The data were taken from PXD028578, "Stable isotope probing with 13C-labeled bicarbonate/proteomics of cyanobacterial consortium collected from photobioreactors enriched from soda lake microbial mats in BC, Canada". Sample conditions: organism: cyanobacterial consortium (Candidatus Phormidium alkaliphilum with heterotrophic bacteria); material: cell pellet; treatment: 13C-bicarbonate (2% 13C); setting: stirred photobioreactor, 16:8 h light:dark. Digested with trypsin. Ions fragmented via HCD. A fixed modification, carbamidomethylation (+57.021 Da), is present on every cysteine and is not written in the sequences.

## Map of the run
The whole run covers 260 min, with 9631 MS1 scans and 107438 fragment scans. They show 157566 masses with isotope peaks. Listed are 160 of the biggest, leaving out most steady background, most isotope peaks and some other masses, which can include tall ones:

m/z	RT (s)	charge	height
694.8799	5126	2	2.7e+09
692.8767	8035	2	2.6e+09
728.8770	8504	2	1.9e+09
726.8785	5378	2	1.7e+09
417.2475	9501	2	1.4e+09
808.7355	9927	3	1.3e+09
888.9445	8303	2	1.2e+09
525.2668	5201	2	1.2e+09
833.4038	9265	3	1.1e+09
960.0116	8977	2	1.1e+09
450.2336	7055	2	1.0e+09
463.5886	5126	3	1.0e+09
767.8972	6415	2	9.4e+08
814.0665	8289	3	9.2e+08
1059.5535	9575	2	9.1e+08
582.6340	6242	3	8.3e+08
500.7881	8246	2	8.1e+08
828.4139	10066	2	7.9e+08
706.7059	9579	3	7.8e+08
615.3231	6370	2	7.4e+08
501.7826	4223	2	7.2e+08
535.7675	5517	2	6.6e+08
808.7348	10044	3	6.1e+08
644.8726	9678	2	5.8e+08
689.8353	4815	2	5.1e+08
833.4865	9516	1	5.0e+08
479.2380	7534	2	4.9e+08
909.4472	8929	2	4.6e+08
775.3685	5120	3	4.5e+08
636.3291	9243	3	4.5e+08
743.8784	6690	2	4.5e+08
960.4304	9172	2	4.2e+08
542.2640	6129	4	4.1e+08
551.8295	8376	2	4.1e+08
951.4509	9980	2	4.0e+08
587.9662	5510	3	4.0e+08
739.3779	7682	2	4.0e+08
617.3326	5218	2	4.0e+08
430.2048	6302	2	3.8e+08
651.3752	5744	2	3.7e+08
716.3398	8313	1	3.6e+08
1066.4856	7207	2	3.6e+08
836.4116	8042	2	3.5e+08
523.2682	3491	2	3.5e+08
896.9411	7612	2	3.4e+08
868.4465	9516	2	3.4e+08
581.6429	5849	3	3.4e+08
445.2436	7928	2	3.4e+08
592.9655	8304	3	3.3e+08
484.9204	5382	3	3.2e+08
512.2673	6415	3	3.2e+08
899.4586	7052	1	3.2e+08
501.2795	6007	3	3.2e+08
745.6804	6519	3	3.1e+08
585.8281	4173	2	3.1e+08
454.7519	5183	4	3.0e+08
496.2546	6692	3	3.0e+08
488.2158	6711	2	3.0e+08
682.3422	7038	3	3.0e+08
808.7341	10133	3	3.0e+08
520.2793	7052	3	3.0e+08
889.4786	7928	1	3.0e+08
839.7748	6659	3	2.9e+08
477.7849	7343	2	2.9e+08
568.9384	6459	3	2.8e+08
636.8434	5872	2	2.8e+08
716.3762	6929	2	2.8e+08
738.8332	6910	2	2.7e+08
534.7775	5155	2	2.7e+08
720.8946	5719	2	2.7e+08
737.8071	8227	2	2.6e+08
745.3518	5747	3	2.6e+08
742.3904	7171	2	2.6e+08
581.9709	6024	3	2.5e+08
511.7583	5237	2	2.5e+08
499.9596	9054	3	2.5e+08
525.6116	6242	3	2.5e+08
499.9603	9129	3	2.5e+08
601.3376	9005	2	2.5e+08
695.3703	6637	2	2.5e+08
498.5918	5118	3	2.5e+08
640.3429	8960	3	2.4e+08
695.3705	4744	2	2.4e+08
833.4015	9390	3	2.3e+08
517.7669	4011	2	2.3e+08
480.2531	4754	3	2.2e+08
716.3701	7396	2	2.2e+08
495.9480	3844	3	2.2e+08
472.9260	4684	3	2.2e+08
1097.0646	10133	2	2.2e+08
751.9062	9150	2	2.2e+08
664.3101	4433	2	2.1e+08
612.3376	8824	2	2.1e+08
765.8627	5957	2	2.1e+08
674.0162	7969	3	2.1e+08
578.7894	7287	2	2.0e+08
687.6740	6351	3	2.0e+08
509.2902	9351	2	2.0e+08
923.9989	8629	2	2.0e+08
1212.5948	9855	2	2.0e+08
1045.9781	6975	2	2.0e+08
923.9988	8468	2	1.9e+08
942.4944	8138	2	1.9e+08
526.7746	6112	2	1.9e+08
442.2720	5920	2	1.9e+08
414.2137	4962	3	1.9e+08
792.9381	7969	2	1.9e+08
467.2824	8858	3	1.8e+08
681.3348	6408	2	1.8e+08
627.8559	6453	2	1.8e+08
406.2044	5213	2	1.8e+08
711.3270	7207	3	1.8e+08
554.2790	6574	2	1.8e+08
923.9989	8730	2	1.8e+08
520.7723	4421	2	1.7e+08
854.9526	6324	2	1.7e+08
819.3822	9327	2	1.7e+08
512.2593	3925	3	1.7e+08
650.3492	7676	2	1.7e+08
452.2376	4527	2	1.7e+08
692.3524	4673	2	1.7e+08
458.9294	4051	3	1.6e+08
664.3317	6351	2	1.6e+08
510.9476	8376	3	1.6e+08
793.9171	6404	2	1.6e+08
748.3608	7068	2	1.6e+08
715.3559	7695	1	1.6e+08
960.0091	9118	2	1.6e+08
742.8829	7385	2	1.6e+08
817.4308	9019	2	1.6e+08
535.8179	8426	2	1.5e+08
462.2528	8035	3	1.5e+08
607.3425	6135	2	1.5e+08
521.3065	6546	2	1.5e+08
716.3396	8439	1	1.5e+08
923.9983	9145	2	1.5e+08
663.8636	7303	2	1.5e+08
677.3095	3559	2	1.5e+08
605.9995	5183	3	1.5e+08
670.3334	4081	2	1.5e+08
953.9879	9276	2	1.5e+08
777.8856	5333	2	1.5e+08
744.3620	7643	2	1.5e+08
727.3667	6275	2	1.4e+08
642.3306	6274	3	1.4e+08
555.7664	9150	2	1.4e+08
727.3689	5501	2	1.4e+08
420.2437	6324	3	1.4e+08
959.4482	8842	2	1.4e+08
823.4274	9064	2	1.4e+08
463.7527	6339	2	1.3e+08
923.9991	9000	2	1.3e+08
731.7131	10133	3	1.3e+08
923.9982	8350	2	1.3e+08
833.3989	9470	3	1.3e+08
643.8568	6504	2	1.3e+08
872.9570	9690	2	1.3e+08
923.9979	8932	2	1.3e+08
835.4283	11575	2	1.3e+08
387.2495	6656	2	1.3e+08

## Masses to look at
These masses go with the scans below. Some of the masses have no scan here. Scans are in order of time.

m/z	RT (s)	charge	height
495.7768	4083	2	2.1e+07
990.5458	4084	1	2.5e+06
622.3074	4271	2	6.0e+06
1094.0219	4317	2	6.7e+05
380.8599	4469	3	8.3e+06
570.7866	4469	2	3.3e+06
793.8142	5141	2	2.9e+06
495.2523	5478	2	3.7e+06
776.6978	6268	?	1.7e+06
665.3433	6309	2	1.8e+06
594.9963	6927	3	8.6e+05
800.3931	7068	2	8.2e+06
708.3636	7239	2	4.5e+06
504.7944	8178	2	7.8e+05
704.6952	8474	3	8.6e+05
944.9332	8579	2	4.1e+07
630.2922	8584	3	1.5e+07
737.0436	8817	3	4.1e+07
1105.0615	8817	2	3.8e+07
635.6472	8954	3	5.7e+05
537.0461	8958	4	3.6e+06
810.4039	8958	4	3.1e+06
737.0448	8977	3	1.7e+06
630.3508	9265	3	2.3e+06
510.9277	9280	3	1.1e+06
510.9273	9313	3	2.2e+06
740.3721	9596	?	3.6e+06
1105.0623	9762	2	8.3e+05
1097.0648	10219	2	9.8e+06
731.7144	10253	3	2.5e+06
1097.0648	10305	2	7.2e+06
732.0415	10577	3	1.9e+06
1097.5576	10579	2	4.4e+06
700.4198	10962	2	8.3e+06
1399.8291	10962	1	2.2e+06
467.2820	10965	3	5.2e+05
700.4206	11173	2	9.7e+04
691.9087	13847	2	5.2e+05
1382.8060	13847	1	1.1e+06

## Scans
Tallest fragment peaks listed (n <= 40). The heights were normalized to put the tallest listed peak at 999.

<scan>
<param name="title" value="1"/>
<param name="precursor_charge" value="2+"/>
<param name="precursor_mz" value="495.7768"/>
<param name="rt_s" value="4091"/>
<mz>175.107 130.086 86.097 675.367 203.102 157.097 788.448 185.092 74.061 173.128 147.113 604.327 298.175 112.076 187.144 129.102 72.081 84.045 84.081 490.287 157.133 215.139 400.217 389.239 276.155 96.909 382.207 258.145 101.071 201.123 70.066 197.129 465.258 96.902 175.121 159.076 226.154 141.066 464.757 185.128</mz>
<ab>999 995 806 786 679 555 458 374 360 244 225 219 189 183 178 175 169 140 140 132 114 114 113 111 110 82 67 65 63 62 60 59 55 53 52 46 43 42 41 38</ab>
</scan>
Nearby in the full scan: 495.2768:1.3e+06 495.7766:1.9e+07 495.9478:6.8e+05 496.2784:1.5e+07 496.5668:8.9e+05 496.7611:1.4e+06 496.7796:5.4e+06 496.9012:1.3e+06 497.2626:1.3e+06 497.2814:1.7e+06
Proposed sequence: TTLANTLEK (0.99)
Peak assignments: {"a2": 175.107, "y1-NH3": 130.086, "immonium L/I": 86.097, "y6": 675.367, "b2": 203.102, "y7": 788.448, "b2-H2O": 185.092, "a1": 74.061, "y1": 147.113, "y5": 604.327, "b3-H2O": 298.175, "internal-TL-CO": 187.144, "y1-H2O": 129.102, "immonium E-H2O": 84.045, "immonium K-NH3": 84.081, "y4": 490.287, "internal-LA-CO": 157.133, "internal-TL": 215.139, "internal-TLAN": 400.217, "y3": 389.239, "y2": 276.155, "y2-H2O": 258.145, "internal-TL-H2O": 197.129, "internal-LA": 185.128}

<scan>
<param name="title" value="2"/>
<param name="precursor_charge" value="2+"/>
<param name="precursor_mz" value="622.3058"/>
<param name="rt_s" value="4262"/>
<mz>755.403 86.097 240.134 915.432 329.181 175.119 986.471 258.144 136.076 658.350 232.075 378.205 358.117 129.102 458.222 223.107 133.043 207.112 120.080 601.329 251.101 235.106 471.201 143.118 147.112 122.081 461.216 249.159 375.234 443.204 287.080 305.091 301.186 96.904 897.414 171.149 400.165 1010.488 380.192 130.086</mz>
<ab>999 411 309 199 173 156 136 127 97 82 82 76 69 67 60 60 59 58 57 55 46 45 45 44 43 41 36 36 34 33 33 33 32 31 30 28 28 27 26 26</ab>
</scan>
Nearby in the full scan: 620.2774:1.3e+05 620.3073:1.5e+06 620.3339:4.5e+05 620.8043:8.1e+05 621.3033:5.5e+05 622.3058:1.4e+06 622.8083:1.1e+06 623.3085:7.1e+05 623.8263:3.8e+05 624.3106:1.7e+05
Proposed sequence: GSIACPGPETVR (0.99)
Peak assignments: {"y7": 755.403, "immonium L/I": 86.097, "b3-H2O": 240.134, "y8": 915.432, "b4": 329.181, "y1": 175.119, "y9": 986.471, "b3": 258.144, "y6": 658.350, "internal-AC": 232.075, "y7²⁺": 378.205, "y8²⁺": 458.222, "immonium C(cam)": 133.043, "y5": 601.329, "b5-H2O": 471.201, "y3": 375.234, "a4": 301.186, "y8-H2O": 897.414}

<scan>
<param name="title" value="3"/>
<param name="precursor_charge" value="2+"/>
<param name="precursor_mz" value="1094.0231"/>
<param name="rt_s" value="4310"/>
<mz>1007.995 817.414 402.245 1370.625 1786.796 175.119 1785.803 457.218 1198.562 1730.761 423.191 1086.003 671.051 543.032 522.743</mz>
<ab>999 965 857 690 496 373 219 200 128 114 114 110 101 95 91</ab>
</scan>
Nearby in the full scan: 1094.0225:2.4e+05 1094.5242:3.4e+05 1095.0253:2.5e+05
Proposed sequence: no confident match

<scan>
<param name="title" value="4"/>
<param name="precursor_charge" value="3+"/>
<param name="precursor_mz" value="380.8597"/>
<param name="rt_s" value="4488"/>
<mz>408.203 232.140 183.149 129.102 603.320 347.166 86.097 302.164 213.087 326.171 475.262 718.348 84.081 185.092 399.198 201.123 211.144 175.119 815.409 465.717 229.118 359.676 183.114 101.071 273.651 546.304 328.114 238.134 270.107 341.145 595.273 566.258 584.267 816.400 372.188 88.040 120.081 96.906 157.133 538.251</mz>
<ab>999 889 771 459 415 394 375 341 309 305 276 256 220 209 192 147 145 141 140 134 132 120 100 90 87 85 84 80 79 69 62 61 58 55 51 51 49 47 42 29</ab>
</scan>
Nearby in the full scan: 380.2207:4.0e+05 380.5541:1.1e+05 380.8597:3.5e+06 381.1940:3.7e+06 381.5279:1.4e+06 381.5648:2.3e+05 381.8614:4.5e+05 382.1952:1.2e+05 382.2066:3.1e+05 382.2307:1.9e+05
Proposed sequence: PLDPDGAKDGR (0.99)
Peak assignments: {"y8²⁺": 408.203, "y2": 232.140, "a2": 183.149, "y6": 603.320, "y3": 347.166, "immonium L/I": 86.097, "y6²⁺": 302.164, "internal-DP": 213.087, "b3": 326.171, "y4": 475.262, "y7": 718.348, "immonium K-NH3": 84.081, "internal-DP-CO": 185.092, "y8-H2O²⁺": 399.198, "internal-LD-CO": 201.123, "b2": 211.144, "y1": 175.119, "y9²⁺": 465.717, "internal-LD": 229.118, "y7²⁺": 359.676, "y5²⁺": 273.651, "y5": 546.304, "internal-DPD": 328.114, "y4²⁺": 238.134, "internal-PDG": 270.107, "internal-PDGA": 341.145, "b6": 595.273, "internal-PDGAKD": 584.267, "internal-DGAK": 372.188, "immonium D": 88.040, "b5": 538.251}

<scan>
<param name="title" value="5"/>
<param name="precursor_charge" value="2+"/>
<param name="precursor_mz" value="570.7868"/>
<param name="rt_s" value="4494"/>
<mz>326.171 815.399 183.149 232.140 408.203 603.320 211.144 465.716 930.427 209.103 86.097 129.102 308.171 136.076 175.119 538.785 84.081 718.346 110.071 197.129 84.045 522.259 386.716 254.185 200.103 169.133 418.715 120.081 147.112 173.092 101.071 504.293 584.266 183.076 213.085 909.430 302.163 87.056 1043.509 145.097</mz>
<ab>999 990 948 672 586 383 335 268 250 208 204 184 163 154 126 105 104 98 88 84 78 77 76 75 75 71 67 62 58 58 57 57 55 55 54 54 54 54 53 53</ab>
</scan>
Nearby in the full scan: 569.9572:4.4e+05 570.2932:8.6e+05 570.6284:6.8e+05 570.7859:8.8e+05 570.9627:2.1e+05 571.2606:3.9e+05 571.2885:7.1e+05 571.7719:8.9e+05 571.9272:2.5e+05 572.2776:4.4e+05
The same neutral mass as scan 4, at another charge and at about the same time. Shared peaks include scan 4's b3, y1, y2, y6, y6²⁺, y7, y8²⁺ and y9²⁺.
Proposed sequence: PLDPDGAKDGR (0.99)
Peak assignments: {"b3": 326.171, "y8": 815.399, "a2": 183.149, "y2": 232.140, "y8²⁺": 408.203, "y6": 603.320, "b2": 211.144, "y9²⁺": 465.716, "y9": 930.427, "immonium L/I": 86.097, "y1": 175.119, "immonium K-NH3": 84.081, "y7": 718.346, "y10²⁺": 522.259, "internal-PDGAKD": 584.266, "internal-DP": 213.085, "b9": 909.430, "y6²⁺": 302.163, "y10": 1043.509}

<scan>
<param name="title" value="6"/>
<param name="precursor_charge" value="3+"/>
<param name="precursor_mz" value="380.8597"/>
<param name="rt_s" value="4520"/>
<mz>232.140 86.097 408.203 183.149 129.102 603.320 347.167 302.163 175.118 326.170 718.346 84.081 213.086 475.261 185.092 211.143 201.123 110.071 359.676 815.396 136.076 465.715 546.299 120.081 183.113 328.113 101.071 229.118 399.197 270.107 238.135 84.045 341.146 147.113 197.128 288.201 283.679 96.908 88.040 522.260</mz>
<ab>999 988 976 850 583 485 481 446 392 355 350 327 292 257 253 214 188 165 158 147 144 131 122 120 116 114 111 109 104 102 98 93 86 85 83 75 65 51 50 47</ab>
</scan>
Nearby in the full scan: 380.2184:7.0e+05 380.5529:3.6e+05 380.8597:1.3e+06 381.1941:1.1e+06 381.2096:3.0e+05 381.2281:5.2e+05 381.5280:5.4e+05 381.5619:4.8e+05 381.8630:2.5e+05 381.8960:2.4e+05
The same precursor as scan 4. The peaks in common include that scan's y4²⁺, y5, y6, y6²⁺, y7, y7²⁺, y8²⁺ and y9²⁺.
Proposed sequence: PLDPDGAKDGR (0.99)
Peak assignments: {"y2": 232.140, "immonium L/I": 86.097, "y8²⁺": 408.203, "a2": 183.149, "y6": 603.320, "y3": 347.167, "y6²⁺": 302.163, "y1": 175.118, "b3": 326.170, "y7": 718.346, "immonium K-NH3": 84.081, "internal-DP": 213.086, "y4": 475.261, "internal-DP-CO": 185.092, "b2": 211.143, "internal-LD-CO": 201.123, "y7²⁺": 359.676, "y8": 815.396, "y9²⁺": 465.715, "y5": 546.299, "internal-DPD": 328.113, "internal-LD": 229.118, "y8-H2O²⁺": 399.197, "internal-PDG": 270.107, "y4²⁺": 238.135, "internal-PDGA": 341.146, "immonium D": 88.040, "y10²⁺": 522.260}

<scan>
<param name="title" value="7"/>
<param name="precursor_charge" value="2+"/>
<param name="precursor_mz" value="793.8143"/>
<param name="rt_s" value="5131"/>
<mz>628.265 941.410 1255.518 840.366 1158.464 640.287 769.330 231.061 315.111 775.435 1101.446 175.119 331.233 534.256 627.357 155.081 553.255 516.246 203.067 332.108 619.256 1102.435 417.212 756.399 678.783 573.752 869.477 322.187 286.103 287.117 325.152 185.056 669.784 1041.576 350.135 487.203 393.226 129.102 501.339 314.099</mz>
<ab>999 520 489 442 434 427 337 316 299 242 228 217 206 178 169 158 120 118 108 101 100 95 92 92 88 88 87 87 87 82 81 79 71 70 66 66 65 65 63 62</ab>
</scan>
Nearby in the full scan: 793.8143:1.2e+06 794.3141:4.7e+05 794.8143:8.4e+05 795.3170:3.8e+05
Proposed sequence: DDTPGCTAESCAFR (0.99)
Peak assignments: {"y11²⁺": 628.265, "y8": 941.410, "y11": 1255.518, "y7": 840.366, "y10": 1158.464, "y5": 640.287, "y6": 769.330, "b2": 231.061, "internal-PGC": 315.111, "y9": 1101.446, "y1": 175.119, "internal-PG": 155.081, "y4": 553.255, "a2": 203.067, "b3": 332.108, "y11-H2O²⁺": 619.256, "y12²⁺": 678.783, "y2": 322.187, "y12-H2O²⁺": 669.784, "y3": 393.226, "b3-H2O": 314.099}

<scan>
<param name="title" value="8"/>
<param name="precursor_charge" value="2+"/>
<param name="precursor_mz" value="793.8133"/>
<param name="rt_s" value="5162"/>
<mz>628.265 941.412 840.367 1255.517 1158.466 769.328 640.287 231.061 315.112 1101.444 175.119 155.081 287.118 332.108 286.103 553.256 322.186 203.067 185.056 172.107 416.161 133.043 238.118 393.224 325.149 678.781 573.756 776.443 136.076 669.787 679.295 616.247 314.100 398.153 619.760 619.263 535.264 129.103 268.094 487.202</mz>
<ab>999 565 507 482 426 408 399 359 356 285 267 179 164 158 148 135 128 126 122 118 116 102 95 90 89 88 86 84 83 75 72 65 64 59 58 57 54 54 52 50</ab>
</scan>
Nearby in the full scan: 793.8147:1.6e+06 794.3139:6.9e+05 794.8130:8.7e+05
Same precursor as scan 7. Recurring here: scan 7's y6, y7, y8, y9, y10, y11, y11²⁺ and y12²⁺.
Proposed sequence: DDTPGCTAESCAFR (0.99)
Peak assignments: {"y11²⁺": 628.265, "y8": 941.412, "y7": 840.367, "y11": 1255.517, "y10": 1158.466, "y6": 769.328, "y5": 640.287, "b2": 231.061, "internal-PGC": 315.112, "y9": 1101.444, "y1": 175.119, "internal-PG": 155.081, "b3": 332.108, "y4": 553.256, "y2": 322.186, "a2": 203.067, "internal-TPGC": 416.161, "immonium C(cam)": 133.043, "y3": 393.224, "y12²⁺": 678.781, "y12-H2O²⁺": 669.787, "b3-H2O": 314.100, "y11-H2O²⁺+i": 619.760, "y11-H2O²⁺": 619.263}

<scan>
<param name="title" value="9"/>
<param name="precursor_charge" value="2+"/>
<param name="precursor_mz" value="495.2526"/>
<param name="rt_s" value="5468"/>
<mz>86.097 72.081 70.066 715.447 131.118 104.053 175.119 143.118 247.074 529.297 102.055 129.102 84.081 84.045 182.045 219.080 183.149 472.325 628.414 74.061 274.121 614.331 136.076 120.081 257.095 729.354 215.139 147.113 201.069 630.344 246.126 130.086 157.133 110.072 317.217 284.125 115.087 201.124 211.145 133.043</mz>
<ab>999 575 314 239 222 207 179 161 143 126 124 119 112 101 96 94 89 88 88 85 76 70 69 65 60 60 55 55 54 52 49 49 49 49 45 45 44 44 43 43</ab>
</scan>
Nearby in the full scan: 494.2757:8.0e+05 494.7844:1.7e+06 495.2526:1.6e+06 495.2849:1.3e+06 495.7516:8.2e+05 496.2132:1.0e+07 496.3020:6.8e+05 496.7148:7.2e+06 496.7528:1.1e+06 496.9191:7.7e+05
Proposed sequence: MDITPDAVK (0.99)
Peak assignments: {"immonium L/I": 86.097, "immonium V": 72.081, "immonium P": 70.066, "immonium M": 104.053, "b2": 247.074, "y5": 529.297, "y1-H2O": 129.102, "immonium K-NH3": 84.081, "a2": 219.080, "immonium T": 74.061, "internal-IT": 215.139, "y1": 147.113, "y6": 630.344, "y1-NH3": 130.086, "y3": 317.217, "internal-PDA": 284.125}

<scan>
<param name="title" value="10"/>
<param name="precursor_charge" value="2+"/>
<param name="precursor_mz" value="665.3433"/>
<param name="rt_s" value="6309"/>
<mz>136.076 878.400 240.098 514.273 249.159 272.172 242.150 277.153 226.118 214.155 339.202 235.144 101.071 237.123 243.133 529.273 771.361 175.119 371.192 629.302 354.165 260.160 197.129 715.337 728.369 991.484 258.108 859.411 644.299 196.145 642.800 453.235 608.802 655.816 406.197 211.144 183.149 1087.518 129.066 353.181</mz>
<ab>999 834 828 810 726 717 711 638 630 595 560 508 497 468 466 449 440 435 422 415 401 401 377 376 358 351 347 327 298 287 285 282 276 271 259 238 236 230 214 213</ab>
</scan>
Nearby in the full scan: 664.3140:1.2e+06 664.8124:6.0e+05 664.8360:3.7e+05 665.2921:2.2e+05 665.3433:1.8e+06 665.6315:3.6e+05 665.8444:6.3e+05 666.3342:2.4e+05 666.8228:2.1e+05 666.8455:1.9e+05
Proposed sequence: LPQIYAN[Deamidated]GAEPR (0.99)
Peak assignments: {"immonium Y": 136.076, "y8": 878.400, "internal-GAE-H2O": 240.098, "y2": 272.172, "b3": 339.202, "immonium Q": 101.071, "y5": 529.273, "y1": 175.119, "y7": 715.337, "y9": 991.484, "internal-GAE": 258.108, "y6": 644.299, "y11²⁺": 608.802, "b2": 211.144, "a2": 183.149}

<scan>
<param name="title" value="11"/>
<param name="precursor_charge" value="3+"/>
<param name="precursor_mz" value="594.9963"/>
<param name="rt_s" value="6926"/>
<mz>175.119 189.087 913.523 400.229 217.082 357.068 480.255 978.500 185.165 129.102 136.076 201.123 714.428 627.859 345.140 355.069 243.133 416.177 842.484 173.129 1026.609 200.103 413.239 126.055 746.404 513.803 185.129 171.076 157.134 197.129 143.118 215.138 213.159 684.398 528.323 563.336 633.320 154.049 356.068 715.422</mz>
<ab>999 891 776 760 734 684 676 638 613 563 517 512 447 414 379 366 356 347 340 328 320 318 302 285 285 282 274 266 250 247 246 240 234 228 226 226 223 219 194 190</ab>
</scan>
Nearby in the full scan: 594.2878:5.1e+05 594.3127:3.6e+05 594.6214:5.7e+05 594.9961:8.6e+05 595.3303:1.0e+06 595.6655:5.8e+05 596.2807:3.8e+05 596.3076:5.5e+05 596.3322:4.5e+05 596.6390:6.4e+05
Proposed sequence: SEQAVE[Methyl]VIAQSVKPQR (0.70)
Peak assignments: {"y1": 175.119, "a2": 189.087, "y8": 913.523, "y3": 400.229, "b2": 217.082, "internal-VI-CO": 185.165, "y6": 714.428, "b3": 345.140, "internal-VE[Methyl]": 243.133, "b4": 416.177, "y7": 842.484, "y9": 1026.609, "internal-QA": 200.103, "y7-NH3²⁺": 413.239, "y9²⁺": 513.803, "internal-IA": 185.129, "internal-IA-CO": 157.134, "internal-VE[Methyl]-CO": 215.138, "internal-VI": 213.159, "y12²⁺": 684.398, "y4": 528.323, "y10²⁺": 563.336}

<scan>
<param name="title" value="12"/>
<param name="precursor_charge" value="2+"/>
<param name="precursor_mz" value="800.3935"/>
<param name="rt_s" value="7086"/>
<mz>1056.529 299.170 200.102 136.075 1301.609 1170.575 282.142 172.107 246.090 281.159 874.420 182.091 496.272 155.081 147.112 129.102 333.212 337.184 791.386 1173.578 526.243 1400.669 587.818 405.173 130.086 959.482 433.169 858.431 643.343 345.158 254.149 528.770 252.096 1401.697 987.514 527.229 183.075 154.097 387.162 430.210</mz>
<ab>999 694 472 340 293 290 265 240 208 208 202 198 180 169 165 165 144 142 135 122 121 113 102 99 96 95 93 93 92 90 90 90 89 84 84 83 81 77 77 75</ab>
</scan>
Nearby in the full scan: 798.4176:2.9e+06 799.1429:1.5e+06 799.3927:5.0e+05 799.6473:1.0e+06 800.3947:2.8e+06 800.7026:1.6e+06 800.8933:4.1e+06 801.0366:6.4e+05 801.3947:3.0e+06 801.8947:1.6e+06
Proposed sequence: QAVMNPTNTFYSVK (0.99)
Peak assignments: {"y9": 1056.529, "b3": 299.170, "b2": 200.102, "immonium Y": 136.075, "y11": 1301.609, "y10": 1170.575, "b3-NH3": 282.142, "a2": 172.107, "internal-MN": 246.090, "b3-H2O": 281.159, "b2-H2O": 182.091, "y4": 496.272, "y1": 147.112, "y1-H2O": 129.102, "y3": 333.212, "precursor-H2O²⁺": 791.386, "b5-H2O": 526.243, "y12": 1400.669, "y1-NH3": 130.086, "y8": 959.482, "y7": 858.431, "y5": 643.343, "internal-VMN": 345.158, "y9²⁺": 528.770, "b5-NH3": 527.229, "b2-NH3": 183.075, "b4": 430.210}

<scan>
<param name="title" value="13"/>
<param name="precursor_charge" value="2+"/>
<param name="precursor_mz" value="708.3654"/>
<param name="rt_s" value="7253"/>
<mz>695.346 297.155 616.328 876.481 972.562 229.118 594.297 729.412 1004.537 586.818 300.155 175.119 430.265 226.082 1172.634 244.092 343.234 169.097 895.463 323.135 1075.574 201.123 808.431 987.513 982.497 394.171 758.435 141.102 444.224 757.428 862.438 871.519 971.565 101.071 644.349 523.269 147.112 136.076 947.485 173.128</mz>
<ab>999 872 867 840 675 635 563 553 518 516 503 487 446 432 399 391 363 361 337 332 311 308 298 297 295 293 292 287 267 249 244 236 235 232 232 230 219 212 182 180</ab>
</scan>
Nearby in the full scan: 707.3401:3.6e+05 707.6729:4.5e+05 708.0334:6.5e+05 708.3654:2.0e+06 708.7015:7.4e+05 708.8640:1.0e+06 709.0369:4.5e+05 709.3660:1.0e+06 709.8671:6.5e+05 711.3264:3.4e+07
Proposed sequence: ENPAQFIGESPVK (0.99)
Peak assignments: {"internal-PAQ": 297.155, "y6": 616.328, "y8": 876.481, "y7": 729.412, "y9": 1004.537, "y11²⁺": 586.818, "y6-NH3²⁺": 300.155, "y4": 430.265, "b2-H2O": 226.082, "y11": 1172.634, "b2": 244.092, "y3": 343.234, "internal-PA": 169.097, "b3-H2O": 323.135, "y10": 1075.574, "y9-NH3": 987.513, "b4-H2O": 394.171, "internal-PA-CO": 141.102, "internal-PAQF": 444.224, "immonium Q": 101.071, "y1": 147.112}

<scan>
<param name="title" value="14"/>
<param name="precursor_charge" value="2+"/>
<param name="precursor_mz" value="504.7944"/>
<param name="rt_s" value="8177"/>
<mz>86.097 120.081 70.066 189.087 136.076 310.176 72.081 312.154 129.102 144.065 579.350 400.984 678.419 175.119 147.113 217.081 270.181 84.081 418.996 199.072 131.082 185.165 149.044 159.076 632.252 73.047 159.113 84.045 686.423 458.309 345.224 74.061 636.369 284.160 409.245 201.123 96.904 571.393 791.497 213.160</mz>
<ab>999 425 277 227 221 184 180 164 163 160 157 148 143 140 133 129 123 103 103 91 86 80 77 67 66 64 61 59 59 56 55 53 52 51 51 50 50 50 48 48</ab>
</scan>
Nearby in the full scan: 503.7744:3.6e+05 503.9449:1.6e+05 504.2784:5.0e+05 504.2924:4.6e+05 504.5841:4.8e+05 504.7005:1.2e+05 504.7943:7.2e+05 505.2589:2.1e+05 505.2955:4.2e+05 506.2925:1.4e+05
Proposed sequence: DTIVGLVYK with an M+1 precursor (0.99)
Peak assignments: {"immonium L/I": 86.097, "a2": 189.087, "immonium Y": 136.076, "y2": 310.176, "immonium V": 72.081, "b3-H2O": 312.154, "y1-H2O": 129.102, "y5": 579.350, "y6": 678.419, "y1": 147.113, "b2": 217.081, "internal-IVG": 270.181, "immonium K-NH3": 84.081, "b2-H2O": 199.072, "internal-IV-CO": 185.165, "immonium T": 74.061, "y3": 409.245, "y7": 791.497, "internal-IV": 213.160}

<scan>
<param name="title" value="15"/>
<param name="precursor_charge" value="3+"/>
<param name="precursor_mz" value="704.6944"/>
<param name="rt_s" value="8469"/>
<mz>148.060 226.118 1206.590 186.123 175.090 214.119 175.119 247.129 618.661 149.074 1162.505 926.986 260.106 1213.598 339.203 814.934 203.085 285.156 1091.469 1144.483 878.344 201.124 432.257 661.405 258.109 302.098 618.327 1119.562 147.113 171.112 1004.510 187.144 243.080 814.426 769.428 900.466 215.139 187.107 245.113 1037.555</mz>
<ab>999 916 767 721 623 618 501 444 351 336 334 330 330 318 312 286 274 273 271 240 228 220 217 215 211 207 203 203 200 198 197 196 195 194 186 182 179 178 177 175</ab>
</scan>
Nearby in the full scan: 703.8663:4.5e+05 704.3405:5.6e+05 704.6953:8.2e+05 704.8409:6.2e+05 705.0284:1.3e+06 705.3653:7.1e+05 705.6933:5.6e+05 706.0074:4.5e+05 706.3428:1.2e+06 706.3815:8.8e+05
Proposed sequence: MQPQLSTIGQQMSHLTGVR (0.90)
Peak assignments: {"y1": 175.119, "y17³⁺+i": 618.661, "y17²⁺": 926.986, "b2": 260.106, "y11": 1213.598, "y15²⁺+i": 814.934, "y4": 432.257, "y17³⁺": 618.327, "b2-NH3": 243.080, "y15²⁺": 814.426, "y7": 769.428, "y8": 900.466}

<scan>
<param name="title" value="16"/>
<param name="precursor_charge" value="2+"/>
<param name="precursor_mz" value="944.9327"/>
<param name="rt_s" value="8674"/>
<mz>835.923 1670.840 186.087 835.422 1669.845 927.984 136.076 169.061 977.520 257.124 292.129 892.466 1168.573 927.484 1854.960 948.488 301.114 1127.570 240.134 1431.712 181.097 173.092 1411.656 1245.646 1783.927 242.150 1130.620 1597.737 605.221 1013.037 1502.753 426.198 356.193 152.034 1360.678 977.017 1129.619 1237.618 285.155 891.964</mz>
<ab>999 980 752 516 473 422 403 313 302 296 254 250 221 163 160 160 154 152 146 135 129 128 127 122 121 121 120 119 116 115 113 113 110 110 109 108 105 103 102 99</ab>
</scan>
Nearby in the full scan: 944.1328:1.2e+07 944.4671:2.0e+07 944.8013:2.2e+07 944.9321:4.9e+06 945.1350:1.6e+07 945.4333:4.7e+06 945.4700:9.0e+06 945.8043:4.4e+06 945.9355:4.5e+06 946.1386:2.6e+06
Proposed sequence: YQWDQGYFQQEIQR (0.90)
Peak assignments: {"immonium Y": 136.076, "b2": 292.129, "y9": 1168.573, "y7": 948.488, "y11": 1411.656, "y12": 1597.737}

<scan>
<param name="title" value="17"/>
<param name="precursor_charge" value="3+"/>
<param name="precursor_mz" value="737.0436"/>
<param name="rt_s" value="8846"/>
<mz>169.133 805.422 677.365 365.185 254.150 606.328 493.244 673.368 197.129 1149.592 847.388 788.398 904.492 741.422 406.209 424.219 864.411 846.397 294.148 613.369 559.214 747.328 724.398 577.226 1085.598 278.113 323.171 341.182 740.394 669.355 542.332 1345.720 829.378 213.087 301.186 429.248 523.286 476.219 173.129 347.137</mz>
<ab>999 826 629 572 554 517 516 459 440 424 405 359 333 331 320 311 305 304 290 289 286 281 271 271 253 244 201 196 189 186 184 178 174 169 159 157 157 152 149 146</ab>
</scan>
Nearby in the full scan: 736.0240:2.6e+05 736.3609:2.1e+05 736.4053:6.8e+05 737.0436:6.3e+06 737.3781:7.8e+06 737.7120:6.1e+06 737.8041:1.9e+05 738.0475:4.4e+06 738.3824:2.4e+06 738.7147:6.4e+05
Proposed sequence: ETYNSLGVPVGSTVQAIQAM[Oxidation]K (0.90)
Peak assignments: {"internal-VP-CO": 169.133, "y7": 805.422, "y6": 677.365, "y3": 365.185, "internal-GVP": 254.150, "y5": 606.328, "y4": 493.244, "y13²⁺": 673.368, "internal-VP": 197.129, "y11": 1149.592, "b8-NH3": 847.388, "y7-NH3": 788.398, "y8": 904.492, "y7-CH4SO": 741.422, "b8": 864.411, "b8-H2O": 846.397, "y2": 294.148, "y6-CH4SO": 613.369, "b7-H2O": 747.328, "b5-H2O": 577.226, "y11-CH4SO": 1085.598, "internal-YN": 278.113, "internal-PVGS": 341.182, "y5-CH4SO": 542.332, "y13": 1345.720, "b2-H2O": 213.087, "y3-CH4SO": 301.186, "y4-CH4SO": 429.248, "y4-NH3": 476.219, "internal-QAM[Oxidation]": 347.137}

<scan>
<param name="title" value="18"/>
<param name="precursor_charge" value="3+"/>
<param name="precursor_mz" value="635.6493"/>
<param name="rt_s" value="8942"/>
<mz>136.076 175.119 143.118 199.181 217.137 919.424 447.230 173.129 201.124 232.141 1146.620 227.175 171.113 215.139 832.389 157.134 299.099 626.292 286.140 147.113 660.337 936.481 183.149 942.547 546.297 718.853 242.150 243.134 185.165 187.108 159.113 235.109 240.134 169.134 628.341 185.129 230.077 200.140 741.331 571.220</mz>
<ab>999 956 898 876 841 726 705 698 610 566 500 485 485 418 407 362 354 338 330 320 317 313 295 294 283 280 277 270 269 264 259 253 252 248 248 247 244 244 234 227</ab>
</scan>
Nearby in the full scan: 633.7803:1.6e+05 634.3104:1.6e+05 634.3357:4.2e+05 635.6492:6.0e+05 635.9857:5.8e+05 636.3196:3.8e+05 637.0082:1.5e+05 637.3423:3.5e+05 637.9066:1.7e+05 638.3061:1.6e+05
Proposed sequence: AVDFIAGGTFALDGHQER with an M+1 precursor (0.85)
Peak assignments: {"y1": 175.119, "a2": 143.118, "b2": 171.113, "y5": 626.292, "b3": 286.140, "b5": 546.297, "internal-IAG": 242.150, "y6": 741.331}

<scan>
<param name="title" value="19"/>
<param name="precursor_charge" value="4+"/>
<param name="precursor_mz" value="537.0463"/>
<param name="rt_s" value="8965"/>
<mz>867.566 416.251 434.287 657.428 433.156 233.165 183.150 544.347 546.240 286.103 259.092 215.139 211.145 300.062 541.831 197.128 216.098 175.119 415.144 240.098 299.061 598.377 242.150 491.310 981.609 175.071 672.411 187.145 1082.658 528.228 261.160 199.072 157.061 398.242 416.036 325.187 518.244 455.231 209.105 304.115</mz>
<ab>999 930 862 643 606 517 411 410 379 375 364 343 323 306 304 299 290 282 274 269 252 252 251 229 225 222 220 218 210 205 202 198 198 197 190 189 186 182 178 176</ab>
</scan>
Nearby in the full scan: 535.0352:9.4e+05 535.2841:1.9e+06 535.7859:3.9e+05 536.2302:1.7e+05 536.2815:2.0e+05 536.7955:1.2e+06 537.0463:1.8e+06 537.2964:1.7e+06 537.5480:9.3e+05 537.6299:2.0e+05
Proposed sequence: SSEELQQFITNPIIKPATK with an M+1 precursor (0.99)
Peak assignments: {"y8": 867.566, "y4": 416.251, "y8²⁺": 434.287, "y6": 657.428, "b4": 433.156, "internal-FI-CO": 233.165, "internal-PI-CO": 183.150, "y5": 544.347, "b5": 546.240, "b3-H2O": 286.103, "internal-EE": 259.092, "internal-IT": 215.139, "internal-PI": 211.145, "y10²⁺": 541.831, "internal-IT-H2O": 197.128, "internal-TN": 216.098, "b4-H2O": 415.144, "y11²⁺": 598.377, "internal-LQ": 242.150, "y9²⁺": 491.310, "y9": 981.609, "b2": 175.071, "internal-IT-CO": 187.145, "y10": 1082.658, "b5-H2O": 528.228, "internal-FI": 261.160, "b2-H2O": 157.061, "y4-H2O": 398.242, "internal-NPI": 325.187, "a5": 518.244, "b3": 304.115}

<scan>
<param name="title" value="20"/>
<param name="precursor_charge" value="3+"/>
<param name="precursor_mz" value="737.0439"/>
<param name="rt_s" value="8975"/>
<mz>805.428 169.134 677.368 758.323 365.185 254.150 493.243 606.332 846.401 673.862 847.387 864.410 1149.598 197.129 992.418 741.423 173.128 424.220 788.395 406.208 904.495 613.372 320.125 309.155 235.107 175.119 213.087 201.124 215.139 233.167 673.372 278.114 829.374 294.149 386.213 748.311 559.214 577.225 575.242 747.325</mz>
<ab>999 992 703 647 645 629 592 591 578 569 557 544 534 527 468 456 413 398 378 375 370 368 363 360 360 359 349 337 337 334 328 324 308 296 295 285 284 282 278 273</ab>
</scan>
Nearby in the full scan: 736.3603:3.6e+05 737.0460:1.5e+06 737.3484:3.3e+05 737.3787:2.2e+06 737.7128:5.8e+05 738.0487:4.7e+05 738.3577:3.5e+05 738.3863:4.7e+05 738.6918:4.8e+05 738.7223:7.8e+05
The same precursor as scan 17, but 2 min later. Recurring here: scan 17's y3, y4, y5, y6, y7, y8, y11 and y13²⁺.
Proposed sequence: ETYNSLGVPVGSTVQAIQAM[Oxidation]K (0.90)
Peak assignments: {"y7": 805.428, "internal-VP-CO": 169.134, "y6": 677.368, "y3": 365.185, "internal-GVP": 254.150, "y4": 493.243, "y5": 606.332, "b8-H2O": 846.401, "b8-NH3": 847.387, "b8": 864.410, "y11": 1149.598, "internal-VP": 197.129, "y7-CH4SO": 741.423, "internal-SL-CO": 173.128, "y7-NH3": 788.395, "y8": 904.495, "y6-CH4SO": 613.372, "b2-H2O": 213.087, "internal-SL": 201.124, "y13²⁺": 673.372, "internal-YN": 278.114, "y2": 294.149, "b7-NH3": 748.311, "b5-H2O": 577.225, "b7-H2O": 747.325}

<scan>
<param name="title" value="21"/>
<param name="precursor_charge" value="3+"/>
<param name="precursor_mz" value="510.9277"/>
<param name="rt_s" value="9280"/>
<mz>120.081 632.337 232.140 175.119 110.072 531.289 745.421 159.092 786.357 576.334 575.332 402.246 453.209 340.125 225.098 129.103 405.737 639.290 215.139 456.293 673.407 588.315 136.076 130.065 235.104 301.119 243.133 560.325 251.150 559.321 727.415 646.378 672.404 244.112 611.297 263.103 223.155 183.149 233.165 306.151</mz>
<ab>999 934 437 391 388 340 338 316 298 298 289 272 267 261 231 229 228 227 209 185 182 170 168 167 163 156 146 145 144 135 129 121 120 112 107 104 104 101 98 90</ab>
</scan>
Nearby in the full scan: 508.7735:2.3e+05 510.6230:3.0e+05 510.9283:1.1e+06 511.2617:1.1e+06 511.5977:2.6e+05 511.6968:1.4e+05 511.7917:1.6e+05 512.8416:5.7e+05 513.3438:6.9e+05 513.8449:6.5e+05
Proposed sequence: SHDLWFLTENIR (0.98)
Peak assignments: {"immonium F": 120.081, "y5": 632.337, "y1": 175.119, "immonium H": 110.072, "y4": 531.289, "y6": 745.421, "immonium W": 159.092, "b6": 786.357, "y3": 402.246, "b4": 453.209, "b3": 340.125, "b2": 225.098, "b5": 639.290, "internal-LT": 215.139, "internal-LWFL": 560.325, "y6-H2O": 727.415, "a5": 611.297}

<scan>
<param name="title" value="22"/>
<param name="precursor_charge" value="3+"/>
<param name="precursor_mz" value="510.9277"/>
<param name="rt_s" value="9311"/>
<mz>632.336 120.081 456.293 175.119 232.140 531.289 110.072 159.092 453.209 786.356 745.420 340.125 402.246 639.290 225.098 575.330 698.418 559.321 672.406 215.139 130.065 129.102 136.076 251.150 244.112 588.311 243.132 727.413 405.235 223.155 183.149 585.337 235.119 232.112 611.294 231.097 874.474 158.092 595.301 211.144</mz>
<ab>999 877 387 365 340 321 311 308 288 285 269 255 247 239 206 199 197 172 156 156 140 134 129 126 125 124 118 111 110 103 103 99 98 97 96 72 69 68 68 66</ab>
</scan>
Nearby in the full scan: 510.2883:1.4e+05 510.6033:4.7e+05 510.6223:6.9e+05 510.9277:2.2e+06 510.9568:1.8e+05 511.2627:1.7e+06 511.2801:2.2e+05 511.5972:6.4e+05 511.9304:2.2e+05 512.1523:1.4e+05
The same precursor as scan 21. The peaks in common include that scan's b4, b5, b6, y1, y3, y4, y5 and y6.
Proposed sequence: SHDLWFLTENIR (0.98)
Peak assignments: {"y5": 632.336, "immonium F": 120.081, "y1": 175.119, "y4": 531.289, "immonium H": 110.072, "immonium W": 159.092, "b4": 453.209, "b6": 786.356, "y6": 745.420, "b3": 340.125, "y3": 402.246, "b5": 639.290, "b2": 225.098, "internal-LT": 215.139, "y6-H2O": 727.413, "a5": 611.294, "internal-TE": 231.097, "y7-H2O": 874.474, "y1-NH3": 158.092}

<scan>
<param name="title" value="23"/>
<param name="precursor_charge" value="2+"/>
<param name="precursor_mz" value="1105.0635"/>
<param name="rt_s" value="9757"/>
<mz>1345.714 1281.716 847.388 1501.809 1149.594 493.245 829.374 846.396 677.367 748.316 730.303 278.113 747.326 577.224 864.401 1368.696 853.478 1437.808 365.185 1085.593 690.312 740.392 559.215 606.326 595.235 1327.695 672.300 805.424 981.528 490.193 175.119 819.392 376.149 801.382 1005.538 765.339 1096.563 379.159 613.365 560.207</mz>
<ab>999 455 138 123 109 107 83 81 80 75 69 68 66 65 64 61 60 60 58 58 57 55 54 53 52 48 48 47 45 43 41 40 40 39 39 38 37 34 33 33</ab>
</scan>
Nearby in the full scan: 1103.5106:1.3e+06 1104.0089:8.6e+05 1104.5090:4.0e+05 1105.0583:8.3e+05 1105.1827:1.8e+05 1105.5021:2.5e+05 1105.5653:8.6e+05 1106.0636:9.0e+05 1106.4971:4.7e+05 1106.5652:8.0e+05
The same neutral mass as scan 20, at another charge, but 13 min later. The peaks in common include that scan's b8, y3, y4, y5, y6, y7 and y11.
Proposed sequence: ETYNSLGVPVGSTVQAIQAM[Oxidation]K (0.99)
Peak assignments: {"y13": 1345.714, "y13-CH4SO": 1281.716, "b8-NH3": 847.388, "y15": 1501.809, "y11": 1149.594, "y4": 493.245, "b8-H2O": 846.396, "y6": 677.367, "b7-NH3": 748.316, "internal-YN": 278.113, "b7-H2O": 747.326, "b5-H2O": 577.224, "b8": 864.401, "y15-CH4SO": 1437.808, "y3": 365.185, "y11-CH4SO": 1085.593, "b6-H2O": 690.312, "y5": 606.326, "b5": 595.235, "y13-H2O": 1327.695, "y7": 805.424, "b4-H2O": 490.193, "b3-H2O": 376.149, "y9": 1005.538, "b7": 765.339, "internal-TYN": 379.159, "y6-CH4SO": 613.365}

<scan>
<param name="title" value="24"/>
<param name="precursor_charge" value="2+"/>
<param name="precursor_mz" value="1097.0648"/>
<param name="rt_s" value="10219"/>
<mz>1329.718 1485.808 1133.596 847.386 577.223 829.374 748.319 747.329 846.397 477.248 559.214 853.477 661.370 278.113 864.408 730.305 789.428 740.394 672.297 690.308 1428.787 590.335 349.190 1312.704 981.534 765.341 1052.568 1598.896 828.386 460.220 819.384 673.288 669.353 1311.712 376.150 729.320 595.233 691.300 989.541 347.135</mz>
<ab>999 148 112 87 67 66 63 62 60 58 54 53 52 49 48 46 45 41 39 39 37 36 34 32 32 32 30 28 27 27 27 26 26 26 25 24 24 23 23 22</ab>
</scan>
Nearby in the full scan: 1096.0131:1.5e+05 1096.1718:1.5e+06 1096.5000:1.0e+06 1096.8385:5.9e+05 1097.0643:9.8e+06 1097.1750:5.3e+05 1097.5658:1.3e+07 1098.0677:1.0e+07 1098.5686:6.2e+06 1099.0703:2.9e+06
Relative to scan 17, the neutral mass is about 15.99 Da lighter. The peaks in common include that scan's b8. Shifted by that mass: scan 17's y3 to 349.190, y4 to 477.248, y5 to 590.335, y6 to 661.370, y7 to 789.428.
Proposed sequence: ETYNSLGVPVGSTVQAIQAMK (0.99)
Peak assignments: {"y13": 1329.718, "y15": 1485.808, "y11": 1133.596, "b8-NH3": 847.386, "b5-H2O": 577.223, "b7-NH3": 748.319, "b7-H2O": 747.329, "b8-H2O": 846.397, "y4": 477.248, "y6": 661.370, "internal-YN": 278.113, "b8": 864.408, "y7": 789.428, "b6-H2O": 690.308, "y14": 1428.787, "y5": 590.335, "y3": 349.190, "y13-H2O+i": 1312.704, "b7": 765.341, "y16": 1598.896, "y4-NH3": 460.220, "y13-H2O": 1311.712, "b3-H2O": 376.150, "b5": 595.233, "y9": 989.541}

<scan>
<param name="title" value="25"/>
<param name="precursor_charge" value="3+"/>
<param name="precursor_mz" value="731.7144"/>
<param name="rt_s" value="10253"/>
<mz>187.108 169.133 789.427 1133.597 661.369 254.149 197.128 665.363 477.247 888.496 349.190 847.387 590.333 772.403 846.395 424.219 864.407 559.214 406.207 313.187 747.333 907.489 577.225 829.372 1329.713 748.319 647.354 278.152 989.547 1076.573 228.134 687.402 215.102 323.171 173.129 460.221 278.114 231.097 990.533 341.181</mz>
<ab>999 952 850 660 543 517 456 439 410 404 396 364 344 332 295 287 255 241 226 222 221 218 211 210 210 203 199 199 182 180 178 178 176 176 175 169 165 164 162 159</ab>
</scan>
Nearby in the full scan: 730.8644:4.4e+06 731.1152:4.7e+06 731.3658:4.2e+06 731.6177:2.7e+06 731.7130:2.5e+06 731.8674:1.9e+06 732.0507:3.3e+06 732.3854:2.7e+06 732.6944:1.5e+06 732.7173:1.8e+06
Same neutral mass as scan 24, at another charge. Shared peaks include scan 24's y3, y4, y5, y6, y7, y9, y11 and y13.
Proposed sequence: ETYNSLGVPVGSTVQAIQAMK (0.99)
Peak assignments: {"internal-VP-CO": 169.133, "y7": 789.427, "y11": 1133.597, "y6": 661.369, "internal-GVP": 254.149, "internal-VP": 197.128, "y13²⁺": 665.363, "y4": 477.247, "y8": 888.496, "y3": 349.190, "b8-NH3": 847.387, "y5": 590.333, "y7-NH3": 772.403, "b8-H2O": 846.395, "b8": 864.407, "internal-QAI": 313.187, "b7-H2O": 747.333, "b5-H2O": 577.225, "y13": 1329.713, "b7-NH3": 748.319, "y2": 278.152, "y9": 989.547, "y10": 1076.573, "internal-VQ": 228.134, "y4-NH3": 460.221, "internal-YN": 278.114, "b2": 231.097, "internal-PVGS": 341.181}

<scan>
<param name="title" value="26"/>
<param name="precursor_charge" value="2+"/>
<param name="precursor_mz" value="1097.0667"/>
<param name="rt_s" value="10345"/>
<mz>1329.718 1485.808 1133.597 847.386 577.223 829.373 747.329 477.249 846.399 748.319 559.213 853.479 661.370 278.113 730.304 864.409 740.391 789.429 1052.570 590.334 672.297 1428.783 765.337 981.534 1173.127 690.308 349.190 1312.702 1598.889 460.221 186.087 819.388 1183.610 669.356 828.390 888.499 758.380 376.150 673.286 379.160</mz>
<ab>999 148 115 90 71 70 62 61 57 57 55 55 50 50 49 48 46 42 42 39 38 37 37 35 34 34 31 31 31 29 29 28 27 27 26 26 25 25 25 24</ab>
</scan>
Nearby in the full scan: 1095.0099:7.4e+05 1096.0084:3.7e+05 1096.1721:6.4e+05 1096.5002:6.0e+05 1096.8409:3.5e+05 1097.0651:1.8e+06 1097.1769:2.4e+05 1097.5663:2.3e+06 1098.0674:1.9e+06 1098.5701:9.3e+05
The same neutral mass as scan 25, in a different charge state, but 2 min later. Shared peaks include scan 25's y3, y4, y5, y6, y7, y8, y11 and y13.
Proposed sequence: ETYNSLGVPVGSTVQAIQAMK (0.99)
Peak assignments: {"y13": 1329.718, "y15": 1485.808, "y11": 1133.597, "b8-NH3": 847.386, "b5-H2O": 577.223, "b7-H2O": 747.329, "y4": 477.249, "b8-H2O": 846.399, "b7-NH3": 748.319, "y6": 661.370, "internal-YN": 278.113, "b8": 864.409, "y7": 789.429, "y5": 590.334, "y14": 1428.783, "b7": 765.337, "b6-H2O": 690.308, "y3": 349.190, "y13-NH3": 1312.702, "y16": 1598.889, "y4-NH3": 460.221, "y8": 888.499, "b3-H2O": 376.150, "internal-TYN": 379.160}

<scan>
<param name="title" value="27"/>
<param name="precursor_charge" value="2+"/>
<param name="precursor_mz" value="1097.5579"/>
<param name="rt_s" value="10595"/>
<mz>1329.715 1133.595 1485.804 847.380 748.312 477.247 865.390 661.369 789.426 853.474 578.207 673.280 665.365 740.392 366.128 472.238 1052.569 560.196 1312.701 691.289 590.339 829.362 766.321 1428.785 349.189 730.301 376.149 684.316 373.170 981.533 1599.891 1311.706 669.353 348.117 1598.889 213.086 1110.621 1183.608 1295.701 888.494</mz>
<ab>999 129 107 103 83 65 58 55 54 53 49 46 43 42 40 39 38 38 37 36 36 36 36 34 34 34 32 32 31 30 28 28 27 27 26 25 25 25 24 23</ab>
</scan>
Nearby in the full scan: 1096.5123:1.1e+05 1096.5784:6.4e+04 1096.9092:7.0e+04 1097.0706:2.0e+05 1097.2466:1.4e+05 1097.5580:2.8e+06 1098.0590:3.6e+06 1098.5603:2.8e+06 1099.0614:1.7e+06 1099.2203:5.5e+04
Compared with scan 25, the neutral mass is about 0.98 Da heavier. Recurring here: scan 25's y3, y4, y6, y7, y8, y11, y13 and y13²⁺. Moved by the same mass: that scan's b8 to 865.390.
Proposed sequence: ETYN[Deamidated]SLGVPVGSTVQAIQAMK (0.95)
Peak assignments: {"y13": 1329.715, "y11": 1133.595, "y15": 1485.804, "b8-H2O": 847.380, "b7-H2O": 748.312, "y4": 477.247, "b8": 865.390, "y6": 661.369, "y7": 789.426, "b5-H2O": 578.207, "y13²⁺": 665.365, "internal-YN[Deamidated]S": 366.128, "y13-H2O+i": 1312.701, "b6-H2O": 691.289, "b7": 766.321, "y14": 1428.785, "y3": 349.189, "b3-H2O": 376.149, "internal-N[Deamidated]SLG": 373.170, "y16+i": 1599.891, "y13-H2O": 1311.706, "internal-YN[Deamidated]S-H2O": 348.117, "y16": 1598.889, "b2-H2O": 213.086, "y8": 888.494}

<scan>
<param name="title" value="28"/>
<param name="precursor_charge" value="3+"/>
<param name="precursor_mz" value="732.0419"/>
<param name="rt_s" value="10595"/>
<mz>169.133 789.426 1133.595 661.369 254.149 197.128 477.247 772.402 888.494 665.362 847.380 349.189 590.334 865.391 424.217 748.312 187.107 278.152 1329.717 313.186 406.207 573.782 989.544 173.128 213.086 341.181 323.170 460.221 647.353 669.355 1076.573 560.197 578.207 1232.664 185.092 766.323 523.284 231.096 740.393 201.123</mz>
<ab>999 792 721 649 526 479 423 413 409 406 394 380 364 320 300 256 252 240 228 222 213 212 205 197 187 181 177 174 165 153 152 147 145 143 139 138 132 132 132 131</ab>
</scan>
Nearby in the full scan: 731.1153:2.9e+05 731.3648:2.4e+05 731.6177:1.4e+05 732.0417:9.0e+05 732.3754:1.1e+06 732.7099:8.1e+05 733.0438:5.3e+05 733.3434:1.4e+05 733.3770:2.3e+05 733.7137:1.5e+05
The same neutral mass as scan 27, in a different charge state and at about the same time. Recurring here: scan 27's y3, y4, y6, y7, y8, y11, y13 and y13²⁺.
Proposed sequence: ETYN[Deamidated]SLGVPVGSTVQAIQAMK (0.95)
Peak assignments: {"internal-VP-CO": 169.133, "y7": 789.426, "y11": 1133.595, "y6": 661.369, "internal-GVP": 254.149, "internal-VP": 197.128, "y4": 477.247, "y7-NH3": 772.402, "y8": 888.494, "y13²⁺": 665.362, "b8-H2O": 847.380, "y3": 349.189, "y5": 590.334, "b8": 865.391, "b7-H2O": 748.312, "y2": 278.152, "y13": 1329.717, "internal-QAI": 313.186, "y9": 989.544, "internal-SL-CO": 173.128, "b2-H2O": 213.086, "internal-PVGS": 341.181, "y4-NH3": 460.221, "y10": 1076.573, "b5-H2O": 578.207, "y12": 1232.664, "b7": 766.323, "b2": 231.096, "internal-SL": 201.123}

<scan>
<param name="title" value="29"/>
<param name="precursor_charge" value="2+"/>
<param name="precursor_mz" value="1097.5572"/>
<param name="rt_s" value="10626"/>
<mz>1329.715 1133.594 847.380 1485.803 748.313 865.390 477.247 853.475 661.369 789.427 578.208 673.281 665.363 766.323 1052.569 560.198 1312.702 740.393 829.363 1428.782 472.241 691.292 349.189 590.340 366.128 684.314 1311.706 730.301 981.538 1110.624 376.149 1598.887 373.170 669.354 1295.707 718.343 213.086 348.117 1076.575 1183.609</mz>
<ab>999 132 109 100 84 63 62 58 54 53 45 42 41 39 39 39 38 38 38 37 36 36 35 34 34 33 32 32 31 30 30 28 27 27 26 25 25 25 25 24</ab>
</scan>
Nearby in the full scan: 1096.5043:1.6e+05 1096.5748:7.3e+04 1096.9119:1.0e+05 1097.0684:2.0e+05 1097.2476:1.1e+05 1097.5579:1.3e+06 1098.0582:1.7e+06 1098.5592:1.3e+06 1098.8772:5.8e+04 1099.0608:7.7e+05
Same precursor as scan 27. The peaks in common include scan 27's y6, y7, y11, y13, y13²⁺, y14, y15 and y16.
Proposed sequence: ETYN[Deamidated]SLGVPVGSTVQAIQAMK (0.95)
Peak assignments: {"y13": 1329.715, "y11": 1133.594, "b8-H2O": 847.380, "y15": 1485.803, "b7-H2O": 748.313, "b8": 865.390, "y4": 477.247, "y6": 661.369, "y7": 789.427, "b5-H2O": 578.208, "y13²⁺": 665.363, "b7": 766.323, "y13-H2O+i": 1312.702, "y14": 1428.782, "b6-H2O": 691.292, "y3": 349.189, "internal-YN[Deamidated]S": 366.128, "y13-H2O": 1311.706, "b3-H2O": 376.149, "y16": 1598.887, "internal-N[Deamidated]SLG": 373.170, "b2-H2O": 213.086, "internal-YN[Deamidated]S-H2O": 348.117, "y10": 1076.575}

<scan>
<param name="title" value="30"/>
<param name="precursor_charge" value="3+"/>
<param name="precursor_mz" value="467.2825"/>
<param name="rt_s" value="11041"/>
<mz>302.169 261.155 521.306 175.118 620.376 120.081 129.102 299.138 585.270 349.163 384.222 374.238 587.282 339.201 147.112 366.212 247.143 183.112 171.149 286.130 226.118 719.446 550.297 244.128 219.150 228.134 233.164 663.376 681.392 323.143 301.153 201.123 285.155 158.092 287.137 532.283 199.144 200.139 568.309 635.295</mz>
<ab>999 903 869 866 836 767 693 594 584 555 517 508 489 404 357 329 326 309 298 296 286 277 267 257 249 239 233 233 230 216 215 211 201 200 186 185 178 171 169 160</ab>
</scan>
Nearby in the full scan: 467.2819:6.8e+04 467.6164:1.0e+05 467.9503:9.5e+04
Proposed sequence: QVGVPSLVVFLNK (0.90); QVGVPSIVVFLNK (0.10)
The sequence fits with Ile and with Leu.
Peak assignments, taking the likeliest candidate: {"y2": 261.155, "y4": 521.306, "y5": 620.376, "immonium F": 120.081, "y1-H2O": 129.102, "b4": 384.222, "y3": 374.238, "y1": 147.112, "b4-H2O": 366.212, "internal-VF": 247.143, "internal-SL-H2O": 183.112, "internal-VV-CO": 171.149, "y6": 719.446, "b6-H2O": 550.297, "y2-NH3": 244.128, "internal-VF-CO": 219.150, "b2": 228.134, "b7-H2O": 663.376, "b7": 681.392, "internal-SL": 201.123, "b3": 285.155, "internal-VV": 199.144, "a2": 200.139, "b6": 568.309}

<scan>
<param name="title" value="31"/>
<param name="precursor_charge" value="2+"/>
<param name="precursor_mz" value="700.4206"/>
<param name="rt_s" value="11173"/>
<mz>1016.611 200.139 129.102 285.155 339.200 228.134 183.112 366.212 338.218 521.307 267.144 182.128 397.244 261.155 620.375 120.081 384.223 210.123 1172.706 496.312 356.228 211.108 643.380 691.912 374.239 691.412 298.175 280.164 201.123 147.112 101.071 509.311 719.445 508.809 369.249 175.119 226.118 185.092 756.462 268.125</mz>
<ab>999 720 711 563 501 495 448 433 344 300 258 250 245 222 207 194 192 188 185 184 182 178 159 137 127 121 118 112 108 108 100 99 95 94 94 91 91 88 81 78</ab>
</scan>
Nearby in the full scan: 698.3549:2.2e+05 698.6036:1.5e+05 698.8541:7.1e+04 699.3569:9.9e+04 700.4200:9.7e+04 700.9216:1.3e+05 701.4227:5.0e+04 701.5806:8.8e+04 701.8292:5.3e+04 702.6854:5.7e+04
The same neutral mass as scan 30, in a different charge state, but 2 min later. Shared peaks include scan 30's b3, b4, y1, y2, y3, y4, y5 and y6.
Proposed sequence: QVGVPSLVVFLNK (0.90); QVGVPSIVVFLNK (0.10)
The sequence fits with Ile and with Leu.
Peak assignments, taking the likeliest candidate: {"y9": 1016.611, "a2": 200.139, "y1-H2O": 129.102, "b3": 285.155, "b2": 228.134, "internal-SL-H2O": 183.112, "b4-H2O": 366.212, "y4": 521.307, "b3-H2O": 267.144, "internal-VPSL": 397.244, "y2": 261.155, "y5": 620.375, "immonium F": 120.081, "b4": 384.223, "b2-H2O": 210.123, "y11": 1172.706, "internal-PSLVV": 496.312, "y3-H2O": 356.228, "b2-NH3": 211.108, "internal-PSLVVF": 643.380, "precursor-H2O²⁺+i": 691.912, "y3": 374.239, "precursor-H2O²⁺": 691.412, "internal-PSL": 298.175, "internal-PSL-H2O": 280.164, "internal-SL": 201.123, "y1": 147.112, "a1": 101.071, "y9²⁺+i": 509.311, "y6": 719.445, "y9²⁺": 508.809, "internal-PS": 185.092, "b3-NH3": 268.125}

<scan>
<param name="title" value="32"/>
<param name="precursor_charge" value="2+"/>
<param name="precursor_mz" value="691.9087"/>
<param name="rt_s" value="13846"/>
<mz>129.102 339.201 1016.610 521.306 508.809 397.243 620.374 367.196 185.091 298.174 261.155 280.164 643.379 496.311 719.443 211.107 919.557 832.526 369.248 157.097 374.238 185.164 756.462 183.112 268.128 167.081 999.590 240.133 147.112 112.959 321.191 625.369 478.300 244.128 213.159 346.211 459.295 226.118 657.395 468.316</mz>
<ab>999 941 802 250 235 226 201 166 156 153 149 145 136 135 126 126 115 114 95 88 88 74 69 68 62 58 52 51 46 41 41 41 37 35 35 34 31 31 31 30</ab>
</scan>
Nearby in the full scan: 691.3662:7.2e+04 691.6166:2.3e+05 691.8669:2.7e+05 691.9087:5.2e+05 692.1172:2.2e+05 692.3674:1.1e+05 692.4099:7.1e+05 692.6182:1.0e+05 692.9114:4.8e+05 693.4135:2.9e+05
Compared with scan 30, the neutral mass is about 17.02 Da lighter. The peaks in common include that scan's y1, y2, y3, y4, y5 and y6. Shifted by that mass: that scan's b2 to 211.107, b3 to 268.128, b4 to 367.196.
Proposed sequence: [Gln->pyro-Glu]-QVGVPSLVVFLNK (0.90); [Gln->pyro-Glu]-QVGVPSIVVFLNK (0.10)
The sequence fits with Ile and with Leu.
Peak assignments, taking the likeliest candidate: {"y1-H2O": 129.102, "a4": 339.201, "y9": 1016.610, "y4": 521.306, "y9²⁺": 508.809, "internal-VPSL": 397.243, "y5": 620.374, "b4": 367.196, "internal-PS": 185.091, "internal-PSL": 298.174, "y2": 261.155, "internal-PSL-H2O": 280.164, "internal-PSLVVF": 643.379, "internal-PSLVV": 496.311, "y6": 719.443, "b2": 211.107, "y8": 919.557, "y7": 832.526, "internal-VG": 157.097, "y3": 374.238, "internal-LV-CO": 185.164, "a2": 183.112, "b3": 268.128, "internal-PS-H2O": 167.081, "y9-NH3": 999.590, "a3": 240.133, "y1": 147.112, "y2-NH3": 244.128, "internal-LV": 213.159, "internal-VVF": 346.211, "internal-LVVF": 459.295}

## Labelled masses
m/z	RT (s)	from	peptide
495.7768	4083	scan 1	TTLANTLEK
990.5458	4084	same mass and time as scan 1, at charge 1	TTLANTLEK
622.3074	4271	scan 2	GSIACPGPETVR
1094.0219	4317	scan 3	no label
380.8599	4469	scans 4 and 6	PLDPDGAKDGR
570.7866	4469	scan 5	PLDPDGAKDGR
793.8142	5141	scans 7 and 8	DDTPGCTAESCAFR
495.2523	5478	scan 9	MDITPDAVK
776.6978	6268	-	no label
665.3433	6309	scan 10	LPQIYAN[Deamidated]GAEPR
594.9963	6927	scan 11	SEQAVE[Methyl]VIAQSVKPQR (uncertain)
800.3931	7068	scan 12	QAVMNPTNTFYSVK
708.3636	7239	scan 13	ENPAQFIGESPVK
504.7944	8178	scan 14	DTIVGLVYK with an M+1 precursor
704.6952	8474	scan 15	MQPQLSTIGQQMSHLTGVR
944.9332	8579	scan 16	YQWDQGYFQQEIQR
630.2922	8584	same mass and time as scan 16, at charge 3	YQWDQGYFQQEIQR
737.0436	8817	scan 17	ETYNSLGVPVGSTVQAIQAM[Oxidation]K
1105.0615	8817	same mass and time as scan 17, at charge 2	ETYNSLGVPVGSTVQAIQAM[Oxidation]K
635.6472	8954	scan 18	AVDFIAGGTFALDGHQER with an M+1 precursor
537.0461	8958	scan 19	SSEELQQFITNPIIKPATK with an M+1 precursor
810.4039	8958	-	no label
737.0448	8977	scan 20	ETYNSLGVPVGSTVQAIQAM[Oxidation]K
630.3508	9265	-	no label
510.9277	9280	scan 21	SHDLWFLTENIR
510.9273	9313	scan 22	SHDLWFLTENIR
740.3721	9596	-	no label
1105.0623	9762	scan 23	ETYNSLGVPVGSTVQAIQAM[Oxidation]K
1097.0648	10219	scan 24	ETYNSLGVPVGSTVQAIQAMK
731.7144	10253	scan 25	ETYNSLGVPVGSTVQAIQAMK
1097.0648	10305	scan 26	ETYNSLGVPVGSTVQAIQAMK
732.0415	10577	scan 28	ETYN[Deamidated]SLGVPVGSTVQAIQAMK
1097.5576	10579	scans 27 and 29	ETYN[Deamidated]SLGVPVGSTVQAIQAMK
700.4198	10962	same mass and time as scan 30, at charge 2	QVGVPSLVVFLNK
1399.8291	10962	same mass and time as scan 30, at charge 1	QVGVPSLVVFLNK
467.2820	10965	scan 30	QVGVPSLVVFLNK
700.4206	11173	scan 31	QVGVPSLVVFLNK
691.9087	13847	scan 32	[Gln->pyro-Glu]-QVGVPSLVVFLNK
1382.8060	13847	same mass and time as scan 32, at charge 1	[Gln->pyro-Glu]-QVGVPSLVVFLNK